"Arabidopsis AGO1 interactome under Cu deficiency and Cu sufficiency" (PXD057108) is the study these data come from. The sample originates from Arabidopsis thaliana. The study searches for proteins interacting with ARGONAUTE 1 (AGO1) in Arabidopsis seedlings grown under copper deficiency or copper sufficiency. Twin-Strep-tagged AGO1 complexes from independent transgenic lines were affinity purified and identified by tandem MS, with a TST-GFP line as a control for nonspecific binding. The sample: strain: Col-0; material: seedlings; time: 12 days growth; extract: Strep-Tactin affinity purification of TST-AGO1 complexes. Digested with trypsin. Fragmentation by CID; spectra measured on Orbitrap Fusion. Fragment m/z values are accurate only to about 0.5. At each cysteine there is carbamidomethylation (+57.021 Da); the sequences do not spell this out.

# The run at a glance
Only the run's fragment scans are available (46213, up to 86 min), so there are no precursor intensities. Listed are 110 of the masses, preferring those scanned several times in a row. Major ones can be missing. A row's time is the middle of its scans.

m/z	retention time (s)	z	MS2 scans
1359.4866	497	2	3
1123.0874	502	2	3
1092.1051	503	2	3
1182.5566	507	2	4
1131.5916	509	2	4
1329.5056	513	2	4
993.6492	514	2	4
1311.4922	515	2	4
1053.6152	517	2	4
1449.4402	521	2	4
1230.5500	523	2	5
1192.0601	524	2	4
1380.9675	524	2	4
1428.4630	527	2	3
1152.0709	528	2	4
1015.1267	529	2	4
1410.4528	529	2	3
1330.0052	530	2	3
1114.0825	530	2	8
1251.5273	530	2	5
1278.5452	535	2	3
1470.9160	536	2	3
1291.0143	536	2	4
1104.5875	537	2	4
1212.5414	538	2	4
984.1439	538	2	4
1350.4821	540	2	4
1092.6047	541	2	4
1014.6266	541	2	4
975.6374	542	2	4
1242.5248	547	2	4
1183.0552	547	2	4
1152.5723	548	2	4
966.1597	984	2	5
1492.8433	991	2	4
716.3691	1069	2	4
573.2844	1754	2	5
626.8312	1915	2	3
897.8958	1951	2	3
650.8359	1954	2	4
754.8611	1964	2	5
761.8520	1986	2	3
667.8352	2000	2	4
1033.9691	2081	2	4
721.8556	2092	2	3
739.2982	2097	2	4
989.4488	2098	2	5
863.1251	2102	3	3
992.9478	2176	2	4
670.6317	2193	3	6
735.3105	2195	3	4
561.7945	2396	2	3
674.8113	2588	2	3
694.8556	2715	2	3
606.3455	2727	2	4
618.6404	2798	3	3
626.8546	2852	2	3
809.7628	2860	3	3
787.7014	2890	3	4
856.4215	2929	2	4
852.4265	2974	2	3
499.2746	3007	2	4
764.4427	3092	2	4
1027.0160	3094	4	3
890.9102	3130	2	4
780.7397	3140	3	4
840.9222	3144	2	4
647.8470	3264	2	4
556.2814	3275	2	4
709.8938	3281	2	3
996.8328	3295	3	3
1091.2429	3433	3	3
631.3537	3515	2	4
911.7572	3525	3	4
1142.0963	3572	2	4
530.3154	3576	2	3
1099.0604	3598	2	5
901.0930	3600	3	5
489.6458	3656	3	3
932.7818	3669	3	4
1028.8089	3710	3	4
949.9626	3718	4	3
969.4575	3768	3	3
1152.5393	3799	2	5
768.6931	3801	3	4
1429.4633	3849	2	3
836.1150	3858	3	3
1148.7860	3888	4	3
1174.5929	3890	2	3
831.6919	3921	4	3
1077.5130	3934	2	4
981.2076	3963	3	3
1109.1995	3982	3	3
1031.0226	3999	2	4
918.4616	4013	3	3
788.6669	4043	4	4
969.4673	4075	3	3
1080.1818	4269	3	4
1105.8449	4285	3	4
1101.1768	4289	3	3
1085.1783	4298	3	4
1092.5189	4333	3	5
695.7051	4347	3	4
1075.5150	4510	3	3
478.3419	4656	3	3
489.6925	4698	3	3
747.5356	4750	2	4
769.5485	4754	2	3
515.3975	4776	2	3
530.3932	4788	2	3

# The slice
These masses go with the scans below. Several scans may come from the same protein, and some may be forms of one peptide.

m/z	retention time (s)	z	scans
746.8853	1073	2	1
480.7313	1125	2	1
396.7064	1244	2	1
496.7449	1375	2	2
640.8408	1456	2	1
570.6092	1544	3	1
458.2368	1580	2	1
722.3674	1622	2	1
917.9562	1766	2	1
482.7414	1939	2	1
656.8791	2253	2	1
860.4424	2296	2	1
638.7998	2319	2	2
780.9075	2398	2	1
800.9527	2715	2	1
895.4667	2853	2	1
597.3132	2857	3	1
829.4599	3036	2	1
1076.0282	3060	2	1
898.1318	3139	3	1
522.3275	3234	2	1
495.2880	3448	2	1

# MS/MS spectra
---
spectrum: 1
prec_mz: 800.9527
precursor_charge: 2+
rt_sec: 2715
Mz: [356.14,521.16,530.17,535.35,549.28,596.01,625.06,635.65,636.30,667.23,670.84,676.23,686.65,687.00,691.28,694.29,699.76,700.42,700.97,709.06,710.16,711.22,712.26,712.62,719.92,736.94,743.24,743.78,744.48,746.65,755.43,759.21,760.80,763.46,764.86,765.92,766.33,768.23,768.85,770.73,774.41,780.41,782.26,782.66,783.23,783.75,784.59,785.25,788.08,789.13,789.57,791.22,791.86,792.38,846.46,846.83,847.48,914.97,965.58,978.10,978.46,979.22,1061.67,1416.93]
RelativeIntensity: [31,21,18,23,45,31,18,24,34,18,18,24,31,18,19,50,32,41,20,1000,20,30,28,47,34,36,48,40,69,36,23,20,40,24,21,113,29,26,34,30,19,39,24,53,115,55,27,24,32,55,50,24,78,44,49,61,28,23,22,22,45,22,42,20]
First choice: LAPEESQPITFLKK
ID confidence: confident, 99%
Explained peaks: y12^2+ (709.06), y13^2+ (744.48), y7 (846.46), y9 (1061.67), y5 (636.30), y10^2+ (596.01), b7 (755.43), y4 (535.35), b9 (965.58)

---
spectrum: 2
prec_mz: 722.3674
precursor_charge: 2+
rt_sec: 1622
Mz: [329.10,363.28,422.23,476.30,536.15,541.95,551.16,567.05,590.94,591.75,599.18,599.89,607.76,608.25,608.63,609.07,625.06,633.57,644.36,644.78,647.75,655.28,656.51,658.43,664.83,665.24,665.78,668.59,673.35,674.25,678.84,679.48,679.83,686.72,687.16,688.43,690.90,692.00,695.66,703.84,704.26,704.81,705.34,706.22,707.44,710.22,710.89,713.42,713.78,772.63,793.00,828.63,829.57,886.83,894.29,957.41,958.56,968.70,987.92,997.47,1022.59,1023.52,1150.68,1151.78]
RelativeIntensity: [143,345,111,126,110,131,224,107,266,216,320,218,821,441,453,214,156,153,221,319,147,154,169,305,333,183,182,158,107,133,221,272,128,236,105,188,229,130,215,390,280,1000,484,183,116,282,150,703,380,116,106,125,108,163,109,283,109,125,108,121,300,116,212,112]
First choice: VGHKEDVSNLSMK
ID confidence: probable, 90%
Explained peaks: parent-H2O^2+ (713.42), y11^2+ (644.78), y9 (1022.59), y6 (679.48), y10 (1150.68), y9 13C (1023.52), y10 13C (1151.78), b4 (422.23)

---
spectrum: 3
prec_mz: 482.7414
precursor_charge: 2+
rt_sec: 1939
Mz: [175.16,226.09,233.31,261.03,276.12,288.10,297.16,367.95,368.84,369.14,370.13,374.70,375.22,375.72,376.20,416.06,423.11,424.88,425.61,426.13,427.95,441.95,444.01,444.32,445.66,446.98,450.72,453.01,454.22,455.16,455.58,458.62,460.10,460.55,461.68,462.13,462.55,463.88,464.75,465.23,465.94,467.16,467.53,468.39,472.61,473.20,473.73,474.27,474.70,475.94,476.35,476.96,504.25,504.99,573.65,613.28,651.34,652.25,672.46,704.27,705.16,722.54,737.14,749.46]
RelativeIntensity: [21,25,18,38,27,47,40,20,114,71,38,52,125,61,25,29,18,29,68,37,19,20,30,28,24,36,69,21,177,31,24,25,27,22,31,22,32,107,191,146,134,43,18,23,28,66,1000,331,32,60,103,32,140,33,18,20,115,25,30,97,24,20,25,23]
First choice: QNAFEVEK
ID confidence: confident, 98%
Explained peaks: parent-H2O^2+ (473.73), y4 (504.25), y3 (375.22), y5 (651.34), y6-H2O (704.27), b3-NH3 (297.16), y2 (276.12), y5 13C (652.25), b2-NH3 (226.09), y6-H2O 13C (705.16)

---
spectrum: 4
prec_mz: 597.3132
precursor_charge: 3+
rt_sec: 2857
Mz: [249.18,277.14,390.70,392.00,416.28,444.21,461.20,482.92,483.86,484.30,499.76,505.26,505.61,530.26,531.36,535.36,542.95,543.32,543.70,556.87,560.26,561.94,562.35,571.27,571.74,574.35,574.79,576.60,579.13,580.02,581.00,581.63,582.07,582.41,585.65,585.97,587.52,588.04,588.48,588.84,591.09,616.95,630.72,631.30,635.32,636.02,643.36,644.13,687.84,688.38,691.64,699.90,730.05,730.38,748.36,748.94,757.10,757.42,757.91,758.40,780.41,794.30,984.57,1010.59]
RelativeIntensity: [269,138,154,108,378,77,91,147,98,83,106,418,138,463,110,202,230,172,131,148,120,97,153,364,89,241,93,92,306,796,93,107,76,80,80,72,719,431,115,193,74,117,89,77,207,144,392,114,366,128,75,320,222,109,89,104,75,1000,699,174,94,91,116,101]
First choice: YLDEKTIFHLNPSGR
ID confidence: confident, 99%
Explained peaks: y13^2+ (757.42), y5 (530.26), y6 (643.36), y4 (416.28), b11^2+ (687.84), y10^2+ (571.27), y12^2+ (699.90), a2 (249.18), b9^2+ (574.35), y11^2+ (635.32), y7^2+ (390.70), b2 (277.14), y13^3+ or b8^2+ (505.61), y5 13C (531.36), b3 (392.00), b8 (1010.59), y7 (780.41), b10^2+ (630.72)

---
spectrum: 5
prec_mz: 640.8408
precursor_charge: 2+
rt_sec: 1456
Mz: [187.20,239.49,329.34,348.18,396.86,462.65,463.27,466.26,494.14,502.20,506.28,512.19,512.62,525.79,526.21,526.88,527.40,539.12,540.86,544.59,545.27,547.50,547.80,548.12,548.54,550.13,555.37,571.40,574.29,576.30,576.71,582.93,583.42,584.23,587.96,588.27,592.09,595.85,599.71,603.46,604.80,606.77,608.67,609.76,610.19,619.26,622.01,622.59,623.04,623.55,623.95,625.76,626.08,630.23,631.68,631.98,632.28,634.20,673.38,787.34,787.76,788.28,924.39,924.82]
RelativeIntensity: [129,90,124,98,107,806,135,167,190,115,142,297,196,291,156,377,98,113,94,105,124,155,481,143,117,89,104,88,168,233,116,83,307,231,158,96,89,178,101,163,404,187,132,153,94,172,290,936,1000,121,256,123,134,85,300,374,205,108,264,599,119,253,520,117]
First choice: SVAVHNAQEVAR
ID confidence: probable, 90%
Explained peaks: y8^2+ (462.65), y7 (787.34), y8 (924.39), y10^2+ (547.80), parent-H2O^2+ (631.98), y6 (673.38), b5 (494.14), a5 (466.26), b2 (187.20)

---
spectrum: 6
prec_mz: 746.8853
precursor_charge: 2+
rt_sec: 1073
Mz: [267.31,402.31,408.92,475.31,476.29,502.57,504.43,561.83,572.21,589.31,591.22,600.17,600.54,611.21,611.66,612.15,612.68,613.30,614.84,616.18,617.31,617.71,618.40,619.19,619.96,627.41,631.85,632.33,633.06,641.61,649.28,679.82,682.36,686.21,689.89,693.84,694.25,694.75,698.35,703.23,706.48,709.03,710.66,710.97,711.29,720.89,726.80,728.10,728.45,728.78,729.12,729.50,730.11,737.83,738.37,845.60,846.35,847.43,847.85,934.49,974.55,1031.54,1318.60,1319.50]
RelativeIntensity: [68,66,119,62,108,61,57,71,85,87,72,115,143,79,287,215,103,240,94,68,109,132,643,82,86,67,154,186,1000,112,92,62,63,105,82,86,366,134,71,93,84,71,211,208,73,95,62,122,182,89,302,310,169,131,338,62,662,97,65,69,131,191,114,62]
First choice: SSISSGKPTSEEKR
ID confidence: probable, 90%
Explained peaks: y7 (846.35), parent-H2O^2+ (738.37), y9 (1031.54), y8 (974.55), y12 or b13 (1318.60), y7 13C (847.43), b9 (845.60)

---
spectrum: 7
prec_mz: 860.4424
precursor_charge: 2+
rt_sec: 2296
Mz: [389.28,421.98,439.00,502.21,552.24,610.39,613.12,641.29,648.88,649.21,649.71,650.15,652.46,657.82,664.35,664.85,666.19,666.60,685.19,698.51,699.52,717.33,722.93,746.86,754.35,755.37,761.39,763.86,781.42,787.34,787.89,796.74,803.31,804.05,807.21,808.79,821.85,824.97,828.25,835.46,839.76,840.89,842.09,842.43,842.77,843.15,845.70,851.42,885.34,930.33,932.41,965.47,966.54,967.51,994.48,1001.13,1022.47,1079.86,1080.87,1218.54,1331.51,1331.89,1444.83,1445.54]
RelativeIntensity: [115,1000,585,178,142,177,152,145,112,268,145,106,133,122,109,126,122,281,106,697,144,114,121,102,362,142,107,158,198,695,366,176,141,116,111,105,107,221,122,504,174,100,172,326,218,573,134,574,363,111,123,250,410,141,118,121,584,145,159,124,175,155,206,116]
First choice: ASSEEHLMHPVLIEK
ID confidence: confident, 99%
Explained peaks: y6 (698.51), b14^2+ (787.34), b9 (1022.47), parent-H2O^2+ (851.42), y7 (835.46), y8 (966.54), b8 (885.34), b7 (754.35), y14^2+ (824.97), b13 (1444.83), y13^2+ (781.42), y4 (502.21), b12 (1331.51), b6 (641.29), y6 13C (699.52), b7 13C (755.37), y8 13C (967.51), b11 (1218.54), a9 (994.48), y3 (389.28)

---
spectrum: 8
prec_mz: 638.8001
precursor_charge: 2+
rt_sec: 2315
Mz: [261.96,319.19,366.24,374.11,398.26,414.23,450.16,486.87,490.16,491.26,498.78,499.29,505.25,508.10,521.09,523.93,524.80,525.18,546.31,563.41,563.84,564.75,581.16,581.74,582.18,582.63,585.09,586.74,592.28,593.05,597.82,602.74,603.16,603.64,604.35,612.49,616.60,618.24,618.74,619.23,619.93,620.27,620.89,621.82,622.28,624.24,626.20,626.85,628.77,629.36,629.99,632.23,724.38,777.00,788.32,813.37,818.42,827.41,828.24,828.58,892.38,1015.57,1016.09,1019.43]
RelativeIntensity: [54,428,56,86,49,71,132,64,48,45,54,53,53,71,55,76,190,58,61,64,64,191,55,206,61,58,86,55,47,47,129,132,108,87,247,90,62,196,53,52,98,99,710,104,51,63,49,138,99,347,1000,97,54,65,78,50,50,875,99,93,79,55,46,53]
First choice: NFGMPTPHGYR
ID confidence: confident, 99%
Explained peaks: parent-H2O^2+ (629.99), y7 (827.41), b3 (319.19), y5 (629.36), y10^2+ (581.74), b4 (450.16), y7 13C (828.24), a6 (620.27), y7^2+ (414.23), y9 (1015.57)

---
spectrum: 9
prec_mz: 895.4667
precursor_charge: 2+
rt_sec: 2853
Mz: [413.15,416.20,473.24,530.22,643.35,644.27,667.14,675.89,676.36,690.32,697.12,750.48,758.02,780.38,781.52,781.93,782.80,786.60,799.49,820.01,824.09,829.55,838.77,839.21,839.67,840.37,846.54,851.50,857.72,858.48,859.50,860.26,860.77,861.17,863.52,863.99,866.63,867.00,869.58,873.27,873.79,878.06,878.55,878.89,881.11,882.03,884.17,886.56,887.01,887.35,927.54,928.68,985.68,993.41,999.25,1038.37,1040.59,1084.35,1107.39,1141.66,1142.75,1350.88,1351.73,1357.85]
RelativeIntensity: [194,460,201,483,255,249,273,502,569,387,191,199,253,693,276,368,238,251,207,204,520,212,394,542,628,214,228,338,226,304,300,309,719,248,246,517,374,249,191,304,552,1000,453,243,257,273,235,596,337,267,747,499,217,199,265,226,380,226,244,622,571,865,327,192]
Same neutral mass as scan 4, in a different charge state and at about the same time. Recurring here: that scan's y4, y5, y6 and y7.
First choice: YLDEKTIFHLNPSGR
ID confidence: confident, 99%
Explained peaks: y8 (927.54), y7 (780.38), y10 (1141.66), parent-H2O^2+ (886.56), y8 13C (928.68), y5 (530.22), y4 (416.20), y9 (1040.59), y7 13C (781.52), y6 (643.35), b7 (863.52), b6 (750.48), b8-NH3 (993.41)

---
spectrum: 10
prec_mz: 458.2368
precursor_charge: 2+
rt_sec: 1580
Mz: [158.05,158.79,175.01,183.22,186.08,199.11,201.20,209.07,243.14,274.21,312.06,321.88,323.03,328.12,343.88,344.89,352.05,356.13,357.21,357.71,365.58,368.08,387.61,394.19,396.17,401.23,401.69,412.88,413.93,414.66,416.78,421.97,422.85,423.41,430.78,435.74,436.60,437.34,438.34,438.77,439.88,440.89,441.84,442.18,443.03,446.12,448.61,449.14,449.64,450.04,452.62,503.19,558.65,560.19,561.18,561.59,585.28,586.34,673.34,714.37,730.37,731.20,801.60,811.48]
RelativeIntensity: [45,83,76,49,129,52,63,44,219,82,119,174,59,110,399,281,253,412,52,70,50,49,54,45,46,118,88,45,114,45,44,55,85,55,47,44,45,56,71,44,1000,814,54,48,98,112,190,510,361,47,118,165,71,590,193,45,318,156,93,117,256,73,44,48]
First choice: NAGLGGGDVR
ID confidence: confident, 99%
Explained peaks: y6 (560.19), parent-H2O^2+ (449.14), b4 (356.13), y8 (730.37), b3 (243.14), y6 13C (561.18), y5 (503.19), b2 (186.08), y9^2+ (401.23), y4 (446.12), a4 (328.12), y7 (673.34), y2 (274.21), y1 (175.01), y8 13C (731.20), b4 13C (357.21), a6 (442.18), b5-NH3 (396.17)

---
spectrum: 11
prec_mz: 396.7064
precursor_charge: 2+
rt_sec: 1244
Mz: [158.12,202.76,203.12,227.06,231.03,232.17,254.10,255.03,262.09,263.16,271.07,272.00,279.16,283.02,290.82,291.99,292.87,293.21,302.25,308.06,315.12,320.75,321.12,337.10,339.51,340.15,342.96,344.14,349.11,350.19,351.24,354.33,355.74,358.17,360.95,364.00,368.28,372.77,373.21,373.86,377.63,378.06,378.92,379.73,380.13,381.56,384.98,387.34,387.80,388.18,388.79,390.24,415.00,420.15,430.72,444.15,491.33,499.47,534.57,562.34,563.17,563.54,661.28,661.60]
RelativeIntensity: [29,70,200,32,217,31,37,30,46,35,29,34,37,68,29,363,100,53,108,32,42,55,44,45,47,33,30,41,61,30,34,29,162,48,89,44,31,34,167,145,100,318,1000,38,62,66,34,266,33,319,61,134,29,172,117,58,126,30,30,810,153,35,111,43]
First choice: MVAAASSR
ID confidence: confident, 99%
Explained peaks: y6 (562.34), parent-H2O^2+ (388.18), b2 (231.03), a2 (203.12), y4 (420.15), b4 (373.21), y6 13C (563.17), y5 (491.33), y7 (661.28), b3 (302.25), y3 (349.11), b5 (444.15), y2 (262.09), y1-NH3 (158.12)

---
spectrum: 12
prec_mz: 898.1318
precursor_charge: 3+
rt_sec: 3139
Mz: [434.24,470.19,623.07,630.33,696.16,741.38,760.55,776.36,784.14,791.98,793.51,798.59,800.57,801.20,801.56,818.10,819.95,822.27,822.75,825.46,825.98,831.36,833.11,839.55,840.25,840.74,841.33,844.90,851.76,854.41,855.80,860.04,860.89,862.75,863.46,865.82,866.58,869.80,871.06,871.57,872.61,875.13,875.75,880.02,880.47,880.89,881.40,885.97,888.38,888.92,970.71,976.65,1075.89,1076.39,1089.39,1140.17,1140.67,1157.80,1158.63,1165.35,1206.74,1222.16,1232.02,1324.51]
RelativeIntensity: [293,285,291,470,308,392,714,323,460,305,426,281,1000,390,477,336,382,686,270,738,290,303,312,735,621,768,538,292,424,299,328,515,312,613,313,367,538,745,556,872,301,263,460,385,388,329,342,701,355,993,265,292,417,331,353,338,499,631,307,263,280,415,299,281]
First choice: VEAIKAEVASSGASSFDELPDALKEK picked at isotope +1
ID confidence: probable, 90%
Explained peaks: y7 (800.57), b8 (840.74), b17^2+ (825.46), y10 (1157.80), y22^2+ (1140.17), y21^2+ (1076.39), y10 13C (1158.63), y24^2+ (1232.02), b8-H2O (822.75), a10 (970.71)

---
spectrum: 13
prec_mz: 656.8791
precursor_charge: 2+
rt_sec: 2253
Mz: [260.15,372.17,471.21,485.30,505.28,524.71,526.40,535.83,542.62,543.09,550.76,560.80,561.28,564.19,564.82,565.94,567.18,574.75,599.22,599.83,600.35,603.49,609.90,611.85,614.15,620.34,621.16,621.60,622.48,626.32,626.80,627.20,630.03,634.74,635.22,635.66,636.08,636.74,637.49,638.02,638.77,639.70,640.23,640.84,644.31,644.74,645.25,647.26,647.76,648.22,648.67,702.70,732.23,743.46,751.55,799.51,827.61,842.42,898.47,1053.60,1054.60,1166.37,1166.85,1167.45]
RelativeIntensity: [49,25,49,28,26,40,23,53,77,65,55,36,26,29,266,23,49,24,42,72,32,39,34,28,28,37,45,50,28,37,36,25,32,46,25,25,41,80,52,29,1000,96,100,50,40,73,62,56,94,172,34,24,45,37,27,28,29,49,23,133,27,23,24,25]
First choice: IEEVVRTPEIK
ID confidence: probable, 90%
Explained peaks: b9 (1053.60), parent-H2O^2+ (647.76), y2 (260.15), y7 (842.42), y6 (743.46), b7 (827.61), b9 13C (1054.60)

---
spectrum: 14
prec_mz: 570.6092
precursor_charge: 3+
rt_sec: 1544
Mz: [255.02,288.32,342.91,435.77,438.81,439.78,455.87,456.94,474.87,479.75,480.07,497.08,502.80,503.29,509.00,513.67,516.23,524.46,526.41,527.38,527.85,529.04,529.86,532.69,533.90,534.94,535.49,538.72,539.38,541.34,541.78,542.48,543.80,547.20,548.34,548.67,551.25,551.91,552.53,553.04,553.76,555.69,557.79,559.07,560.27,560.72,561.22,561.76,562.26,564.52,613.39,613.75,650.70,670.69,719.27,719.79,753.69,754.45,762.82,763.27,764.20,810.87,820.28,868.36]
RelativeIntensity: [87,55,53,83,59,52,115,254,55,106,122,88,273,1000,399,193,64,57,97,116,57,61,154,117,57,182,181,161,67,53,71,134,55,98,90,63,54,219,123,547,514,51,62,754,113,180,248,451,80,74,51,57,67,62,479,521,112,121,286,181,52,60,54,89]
First choice: ANSPDSSYQKQEISR
ID confidence: confident, 98%
Explained peaks: y12^2+ (719.79), y13^3+ (509.00), y13^2+ (762.82), y12^3+ (480.07), y14^3+ (547.20), y8^2+ (526.41), b3-H2O (255.02), y10^2+ (613.39)

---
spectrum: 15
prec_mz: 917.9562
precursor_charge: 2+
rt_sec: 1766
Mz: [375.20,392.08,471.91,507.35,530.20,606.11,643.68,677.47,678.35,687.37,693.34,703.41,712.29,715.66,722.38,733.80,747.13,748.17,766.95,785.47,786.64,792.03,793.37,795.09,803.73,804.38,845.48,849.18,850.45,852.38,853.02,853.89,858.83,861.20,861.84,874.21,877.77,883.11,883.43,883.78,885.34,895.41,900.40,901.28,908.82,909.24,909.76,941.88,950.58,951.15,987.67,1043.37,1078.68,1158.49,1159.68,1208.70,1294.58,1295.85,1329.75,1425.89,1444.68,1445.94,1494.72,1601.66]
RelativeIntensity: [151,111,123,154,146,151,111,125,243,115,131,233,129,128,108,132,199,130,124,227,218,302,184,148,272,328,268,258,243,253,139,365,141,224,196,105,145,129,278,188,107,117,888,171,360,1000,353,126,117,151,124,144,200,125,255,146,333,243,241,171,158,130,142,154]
First choice: EVLAQSEKTGDAVDGTSK
ID confidence: confident, 99%
Explained peaks: parent-H2O^2+ (909.24), y17^2+ (853.89), y13 (1294.58), y16^2+ (804.38), y8 (792.03), y9 (849.18), y11 (1078.68), y5 (507.35), b16 (1601.66), y6 (606.11), b10 (1043.37), y7 (677.47), b11 (1158.49), y10 (950.58), y4 (392.08), b8 (885.34)

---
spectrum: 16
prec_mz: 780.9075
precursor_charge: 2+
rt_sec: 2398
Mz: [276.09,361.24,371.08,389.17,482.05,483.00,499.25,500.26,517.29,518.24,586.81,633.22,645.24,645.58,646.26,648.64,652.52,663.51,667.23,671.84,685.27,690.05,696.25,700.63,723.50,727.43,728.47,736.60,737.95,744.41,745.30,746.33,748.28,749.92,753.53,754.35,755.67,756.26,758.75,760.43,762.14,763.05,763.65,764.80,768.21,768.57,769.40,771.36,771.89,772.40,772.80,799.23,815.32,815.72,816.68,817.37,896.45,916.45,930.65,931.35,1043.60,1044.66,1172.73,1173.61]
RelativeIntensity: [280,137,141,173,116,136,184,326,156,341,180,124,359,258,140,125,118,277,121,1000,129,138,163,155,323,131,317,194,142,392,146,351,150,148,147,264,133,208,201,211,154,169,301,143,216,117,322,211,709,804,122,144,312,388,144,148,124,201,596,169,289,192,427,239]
First choice: SMGLELDAVKQNQK
ID confidence: confident, 99%
Explained peaks: y12^2+ (671.84), parent-H2O^2+ (771.89), y8 (930.65), y10 (1172.73), y6 (744.41), y7 (815.72), y5 (645.24), b7 (746.33), b5 (518.24), b5-H2O (500.26), y9 (1043.60), b3 (276.09), y10 13C (1173.61), b9 (916.45), y4-H2O (499.25), y10^2+ or b11^2+ (586.81), b4 or y3 (389.17), y4 (517.29), b8 (817.37), y6 13C (745.30), y7 13C (816.68), b4-H2O or y3-H2O (371.08), a4 (361.24), y6-NH3 (727.43)

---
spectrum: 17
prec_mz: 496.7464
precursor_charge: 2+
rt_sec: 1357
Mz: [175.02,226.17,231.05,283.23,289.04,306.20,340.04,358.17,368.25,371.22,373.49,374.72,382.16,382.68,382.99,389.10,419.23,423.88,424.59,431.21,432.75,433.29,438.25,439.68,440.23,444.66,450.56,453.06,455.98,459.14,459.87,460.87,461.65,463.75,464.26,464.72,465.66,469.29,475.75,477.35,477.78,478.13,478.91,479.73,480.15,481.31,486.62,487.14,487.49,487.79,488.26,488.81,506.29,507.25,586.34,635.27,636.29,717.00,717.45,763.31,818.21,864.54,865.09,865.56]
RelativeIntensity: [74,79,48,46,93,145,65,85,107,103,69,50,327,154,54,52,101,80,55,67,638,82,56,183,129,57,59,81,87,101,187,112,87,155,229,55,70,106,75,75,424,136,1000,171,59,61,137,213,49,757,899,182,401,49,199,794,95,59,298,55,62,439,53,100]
First choice: GGDKESIMR
ID confidence: confident, 99%
Explained peaks: y5 (635.27), parent-H2O^2+ (487.79), y4 (506.29), y6^2+ (382.16), b5 (487.14), y7^2+ (439.68), y2 (306.20), b5-H2O (469.29), y3 (419.23), y5 13C (636.29), y2-NH3 (289.04), b4 (358.17), y1 (175.02), b4-H2O (340.04), b8 (818.21), y6 (763.31), y4 13C (507.25)

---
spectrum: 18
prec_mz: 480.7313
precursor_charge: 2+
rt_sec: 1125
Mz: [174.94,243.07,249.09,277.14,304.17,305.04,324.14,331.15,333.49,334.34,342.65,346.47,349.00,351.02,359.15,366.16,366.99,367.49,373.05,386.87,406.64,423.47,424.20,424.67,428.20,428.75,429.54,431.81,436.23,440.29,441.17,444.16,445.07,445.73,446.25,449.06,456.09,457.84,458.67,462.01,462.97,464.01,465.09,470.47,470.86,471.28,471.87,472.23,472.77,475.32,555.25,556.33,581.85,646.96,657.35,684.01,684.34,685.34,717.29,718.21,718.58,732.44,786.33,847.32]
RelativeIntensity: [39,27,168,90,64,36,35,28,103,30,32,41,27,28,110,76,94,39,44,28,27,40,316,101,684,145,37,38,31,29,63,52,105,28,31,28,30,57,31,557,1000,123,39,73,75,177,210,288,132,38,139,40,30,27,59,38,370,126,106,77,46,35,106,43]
First choice: LYENHER
ID confidence: confident, 99%
Explained peaks: y5 (684.34), y6^2+ (424.20), parent-H2O^2+ (471.87), a2 (249.09), y4 (555.25), y5 13C (685.34), b6 (786.33), b2 (277.14), y2 (304.17), y3 (441.17), b5 (657.35), y6 (847.32), y4 13C (556.33)

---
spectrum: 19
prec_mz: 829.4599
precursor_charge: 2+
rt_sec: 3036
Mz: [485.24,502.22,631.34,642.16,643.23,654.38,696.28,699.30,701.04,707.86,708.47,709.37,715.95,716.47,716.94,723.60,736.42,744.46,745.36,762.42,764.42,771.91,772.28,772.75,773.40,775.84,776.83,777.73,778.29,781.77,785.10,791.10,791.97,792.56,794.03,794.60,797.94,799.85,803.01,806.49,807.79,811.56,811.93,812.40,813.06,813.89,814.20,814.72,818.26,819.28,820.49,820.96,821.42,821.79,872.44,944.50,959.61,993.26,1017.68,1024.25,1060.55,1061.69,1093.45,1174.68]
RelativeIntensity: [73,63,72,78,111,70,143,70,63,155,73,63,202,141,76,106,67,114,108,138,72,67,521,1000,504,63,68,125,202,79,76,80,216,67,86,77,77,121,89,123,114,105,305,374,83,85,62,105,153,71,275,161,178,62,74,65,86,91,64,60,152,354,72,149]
First choice: LNQEITSKIEEVVR
ID confidence: confident, 99%
Explained peaks: y13^2+ (772.75), parent-H2O^2+ (820.49), y12^2+ (715.95), y9 (1060.55), y6 (744.46), y8 (959.61), y7 (872.44), y5 (631.34), b6 (699.30), y4 (502.22)

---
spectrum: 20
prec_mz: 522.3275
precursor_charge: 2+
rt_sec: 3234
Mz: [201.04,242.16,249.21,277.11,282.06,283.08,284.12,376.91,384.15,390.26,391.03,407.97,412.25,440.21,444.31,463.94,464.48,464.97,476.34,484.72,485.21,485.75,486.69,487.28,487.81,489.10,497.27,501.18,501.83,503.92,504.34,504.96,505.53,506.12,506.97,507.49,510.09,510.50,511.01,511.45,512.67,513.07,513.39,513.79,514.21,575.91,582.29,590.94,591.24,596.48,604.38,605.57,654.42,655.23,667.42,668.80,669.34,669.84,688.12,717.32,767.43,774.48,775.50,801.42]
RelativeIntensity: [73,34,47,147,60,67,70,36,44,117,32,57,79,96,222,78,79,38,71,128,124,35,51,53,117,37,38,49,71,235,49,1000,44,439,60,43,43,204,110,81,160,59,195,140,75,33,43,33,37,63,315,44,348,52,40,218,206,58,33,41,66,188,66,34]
First choice: VGIGIGSSLLK
ID confidence: confident, 99%
Explained peaks: y6 (604.38), y9^2+ (444.31), parent-H2O^2+ (513.39), y8 (774.48), b5 (440.21), y8 13C (775.50), y6 13C (605.57), b6 (497.27)

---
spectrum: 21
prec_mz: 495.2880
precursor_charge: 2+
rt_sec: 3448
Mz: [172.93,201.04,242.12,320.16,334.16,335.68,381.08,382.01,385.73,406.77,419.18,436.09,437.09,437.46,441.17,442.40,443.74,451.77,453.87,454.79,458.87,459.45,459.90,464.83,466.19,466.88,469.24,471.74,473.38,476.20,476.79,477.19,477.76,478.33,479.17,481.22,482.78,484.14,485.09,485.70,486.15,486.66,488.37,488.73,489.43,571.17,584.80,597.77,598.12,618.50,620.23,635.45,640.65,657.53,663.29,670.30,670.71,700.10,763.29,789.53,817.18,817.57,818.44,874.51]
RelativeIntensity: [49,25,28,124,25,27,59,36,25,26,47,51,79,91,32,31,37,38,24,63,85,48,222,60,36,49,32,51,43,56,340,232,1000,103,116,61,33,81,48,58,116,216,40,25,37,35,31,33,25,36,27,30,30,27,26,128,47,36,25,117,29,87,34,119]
First choice: SLKELVFGP
ID confidence: confident, 99%
Explained peaks: b6 (670.30), y3 (320.16), b8 (874.51), y7 (789.53), parent-H2O^2+ (486.15), b7 (817.57), y4 (419.18), b7 13C (818.44), b4-NH3 (441.17), b2 (201.04)

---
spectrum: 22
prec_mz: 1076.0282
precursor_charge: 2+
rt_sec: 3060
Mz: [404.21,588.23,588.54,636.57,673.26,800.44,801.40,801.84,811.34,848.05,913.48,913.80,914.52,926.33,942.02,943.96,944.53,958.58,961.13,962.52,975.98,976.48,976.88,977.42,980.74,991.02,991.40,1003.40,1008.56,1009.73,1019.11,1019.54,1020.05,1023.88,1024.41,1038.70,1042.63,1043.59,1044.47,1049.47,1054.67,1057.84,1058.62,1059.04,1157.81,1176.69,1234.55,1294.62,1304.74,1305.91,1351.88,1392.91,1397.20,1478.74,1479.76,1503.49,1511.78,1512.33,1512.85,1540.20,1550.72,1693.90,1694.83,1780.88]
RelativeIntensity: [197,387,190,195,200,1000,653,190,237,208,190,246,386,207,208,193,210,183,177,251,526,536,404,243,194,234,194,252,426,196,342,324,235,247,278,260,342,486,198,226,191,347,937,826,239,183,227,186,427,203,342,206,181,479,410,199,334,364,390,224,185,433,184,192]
First choice: AEVASSGASSFDELPDALKEK
ID confidence: confident, 99%
Explained peaks: y7 (800.44), y7 13C (801.40), y19^2+ (975.98), y13 (1478.74), y16 (1693.90), y11 (1304.74), y13 13C (1479.76), y5 (588.23), y9 (1042.63), y11 13C (1305.91), b8 (673.26), y3 (404.21), y17 (1780.88), y8 (913.48), y16 13C (1694.83)

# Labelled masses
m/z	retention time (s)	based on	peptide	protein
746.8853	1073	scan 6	SSISSGKPTSEEKR	NUP1
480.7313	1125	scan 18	LYENHER	TASH3
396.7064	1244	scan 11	MVAAASSR	TASH3
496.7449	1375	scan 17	GGDKESIMR	TASH3
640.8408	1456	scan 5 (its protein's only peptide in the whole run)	SVAVHNAQEVAR	CBSDUFCH1 (or a close relative) (rests on one peptide)
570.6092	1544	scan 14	ANSPDSSYQKQEISR	NUP1
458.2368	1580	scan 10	NAGLGGGDVR	NUP1
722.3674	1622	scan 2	VGHKEDVSNLSMK	NUP1
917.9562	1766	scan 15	EVLAQSEKTGDAVDGTSK	NUP1
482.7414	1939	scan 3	QNAFEVEK	NUP1
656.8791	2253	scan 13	IEEVVRTPEIK	CAC3
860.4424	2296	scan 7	ASSEEHLMHPVLIEK	CAC3
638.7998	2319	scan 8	NFGMPTPHGYR	CAC3
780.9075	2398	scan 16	SMGLELDAVKQNQK	CAC3
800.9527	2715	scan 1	LAPEESQPITFLKK	FAD6
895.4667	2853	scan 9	YLDEKTIFHLNPSGR	METK4 (or a close relative)
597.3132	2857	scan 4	YLDEKTIFHLNPSGR	METK4 (or a close relative)
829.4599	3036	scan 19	LNQEITSKIEEVVR	CAC3
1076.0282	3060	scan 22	AEVASSGASSFDELPDALKEK	CAC3
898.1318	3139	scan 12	VEAIKAEVASSGASSFDELPDALKEK picked at isotope +1	CAC3
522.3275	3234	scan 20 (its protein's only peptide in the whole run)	VGIGIGSSLLK	C2 domain-containing protein (A0A5S9X5V9) (rests on one peptide)
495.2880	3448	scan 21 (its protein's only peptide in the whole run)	SLKELVFGP	MEX1 (rests on one peptide)

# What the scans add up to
- Scans 2, 3, 6, 10, 14 and 15: 6 peptides of Nuclear pore complex protein NUP1 (NUP1, Q9CAF4). These scans cover residues 45-54, 113-125, 475-489, 495-512, 572-579 and 652-665 of its 1309 residues.
- Scans 7, 8, 12, 13, 16, 19 and 22: 7 peptides of Acetyl-coenzyme A carboxylase carboxyl transferase subunit alpha, chloroplastic (CAC3, Q9LD43). These scans cover residues 220-230, 501-515, 579-604, 622-635 and 655-673 of its 769 residues.
- Scans 11, 17 and 18: 3 peptides of SH3 domain-containing protein (TASH3, F4IL68). These scans cover residues 276-284, 755-762 and 884-890 of its 1198 residues.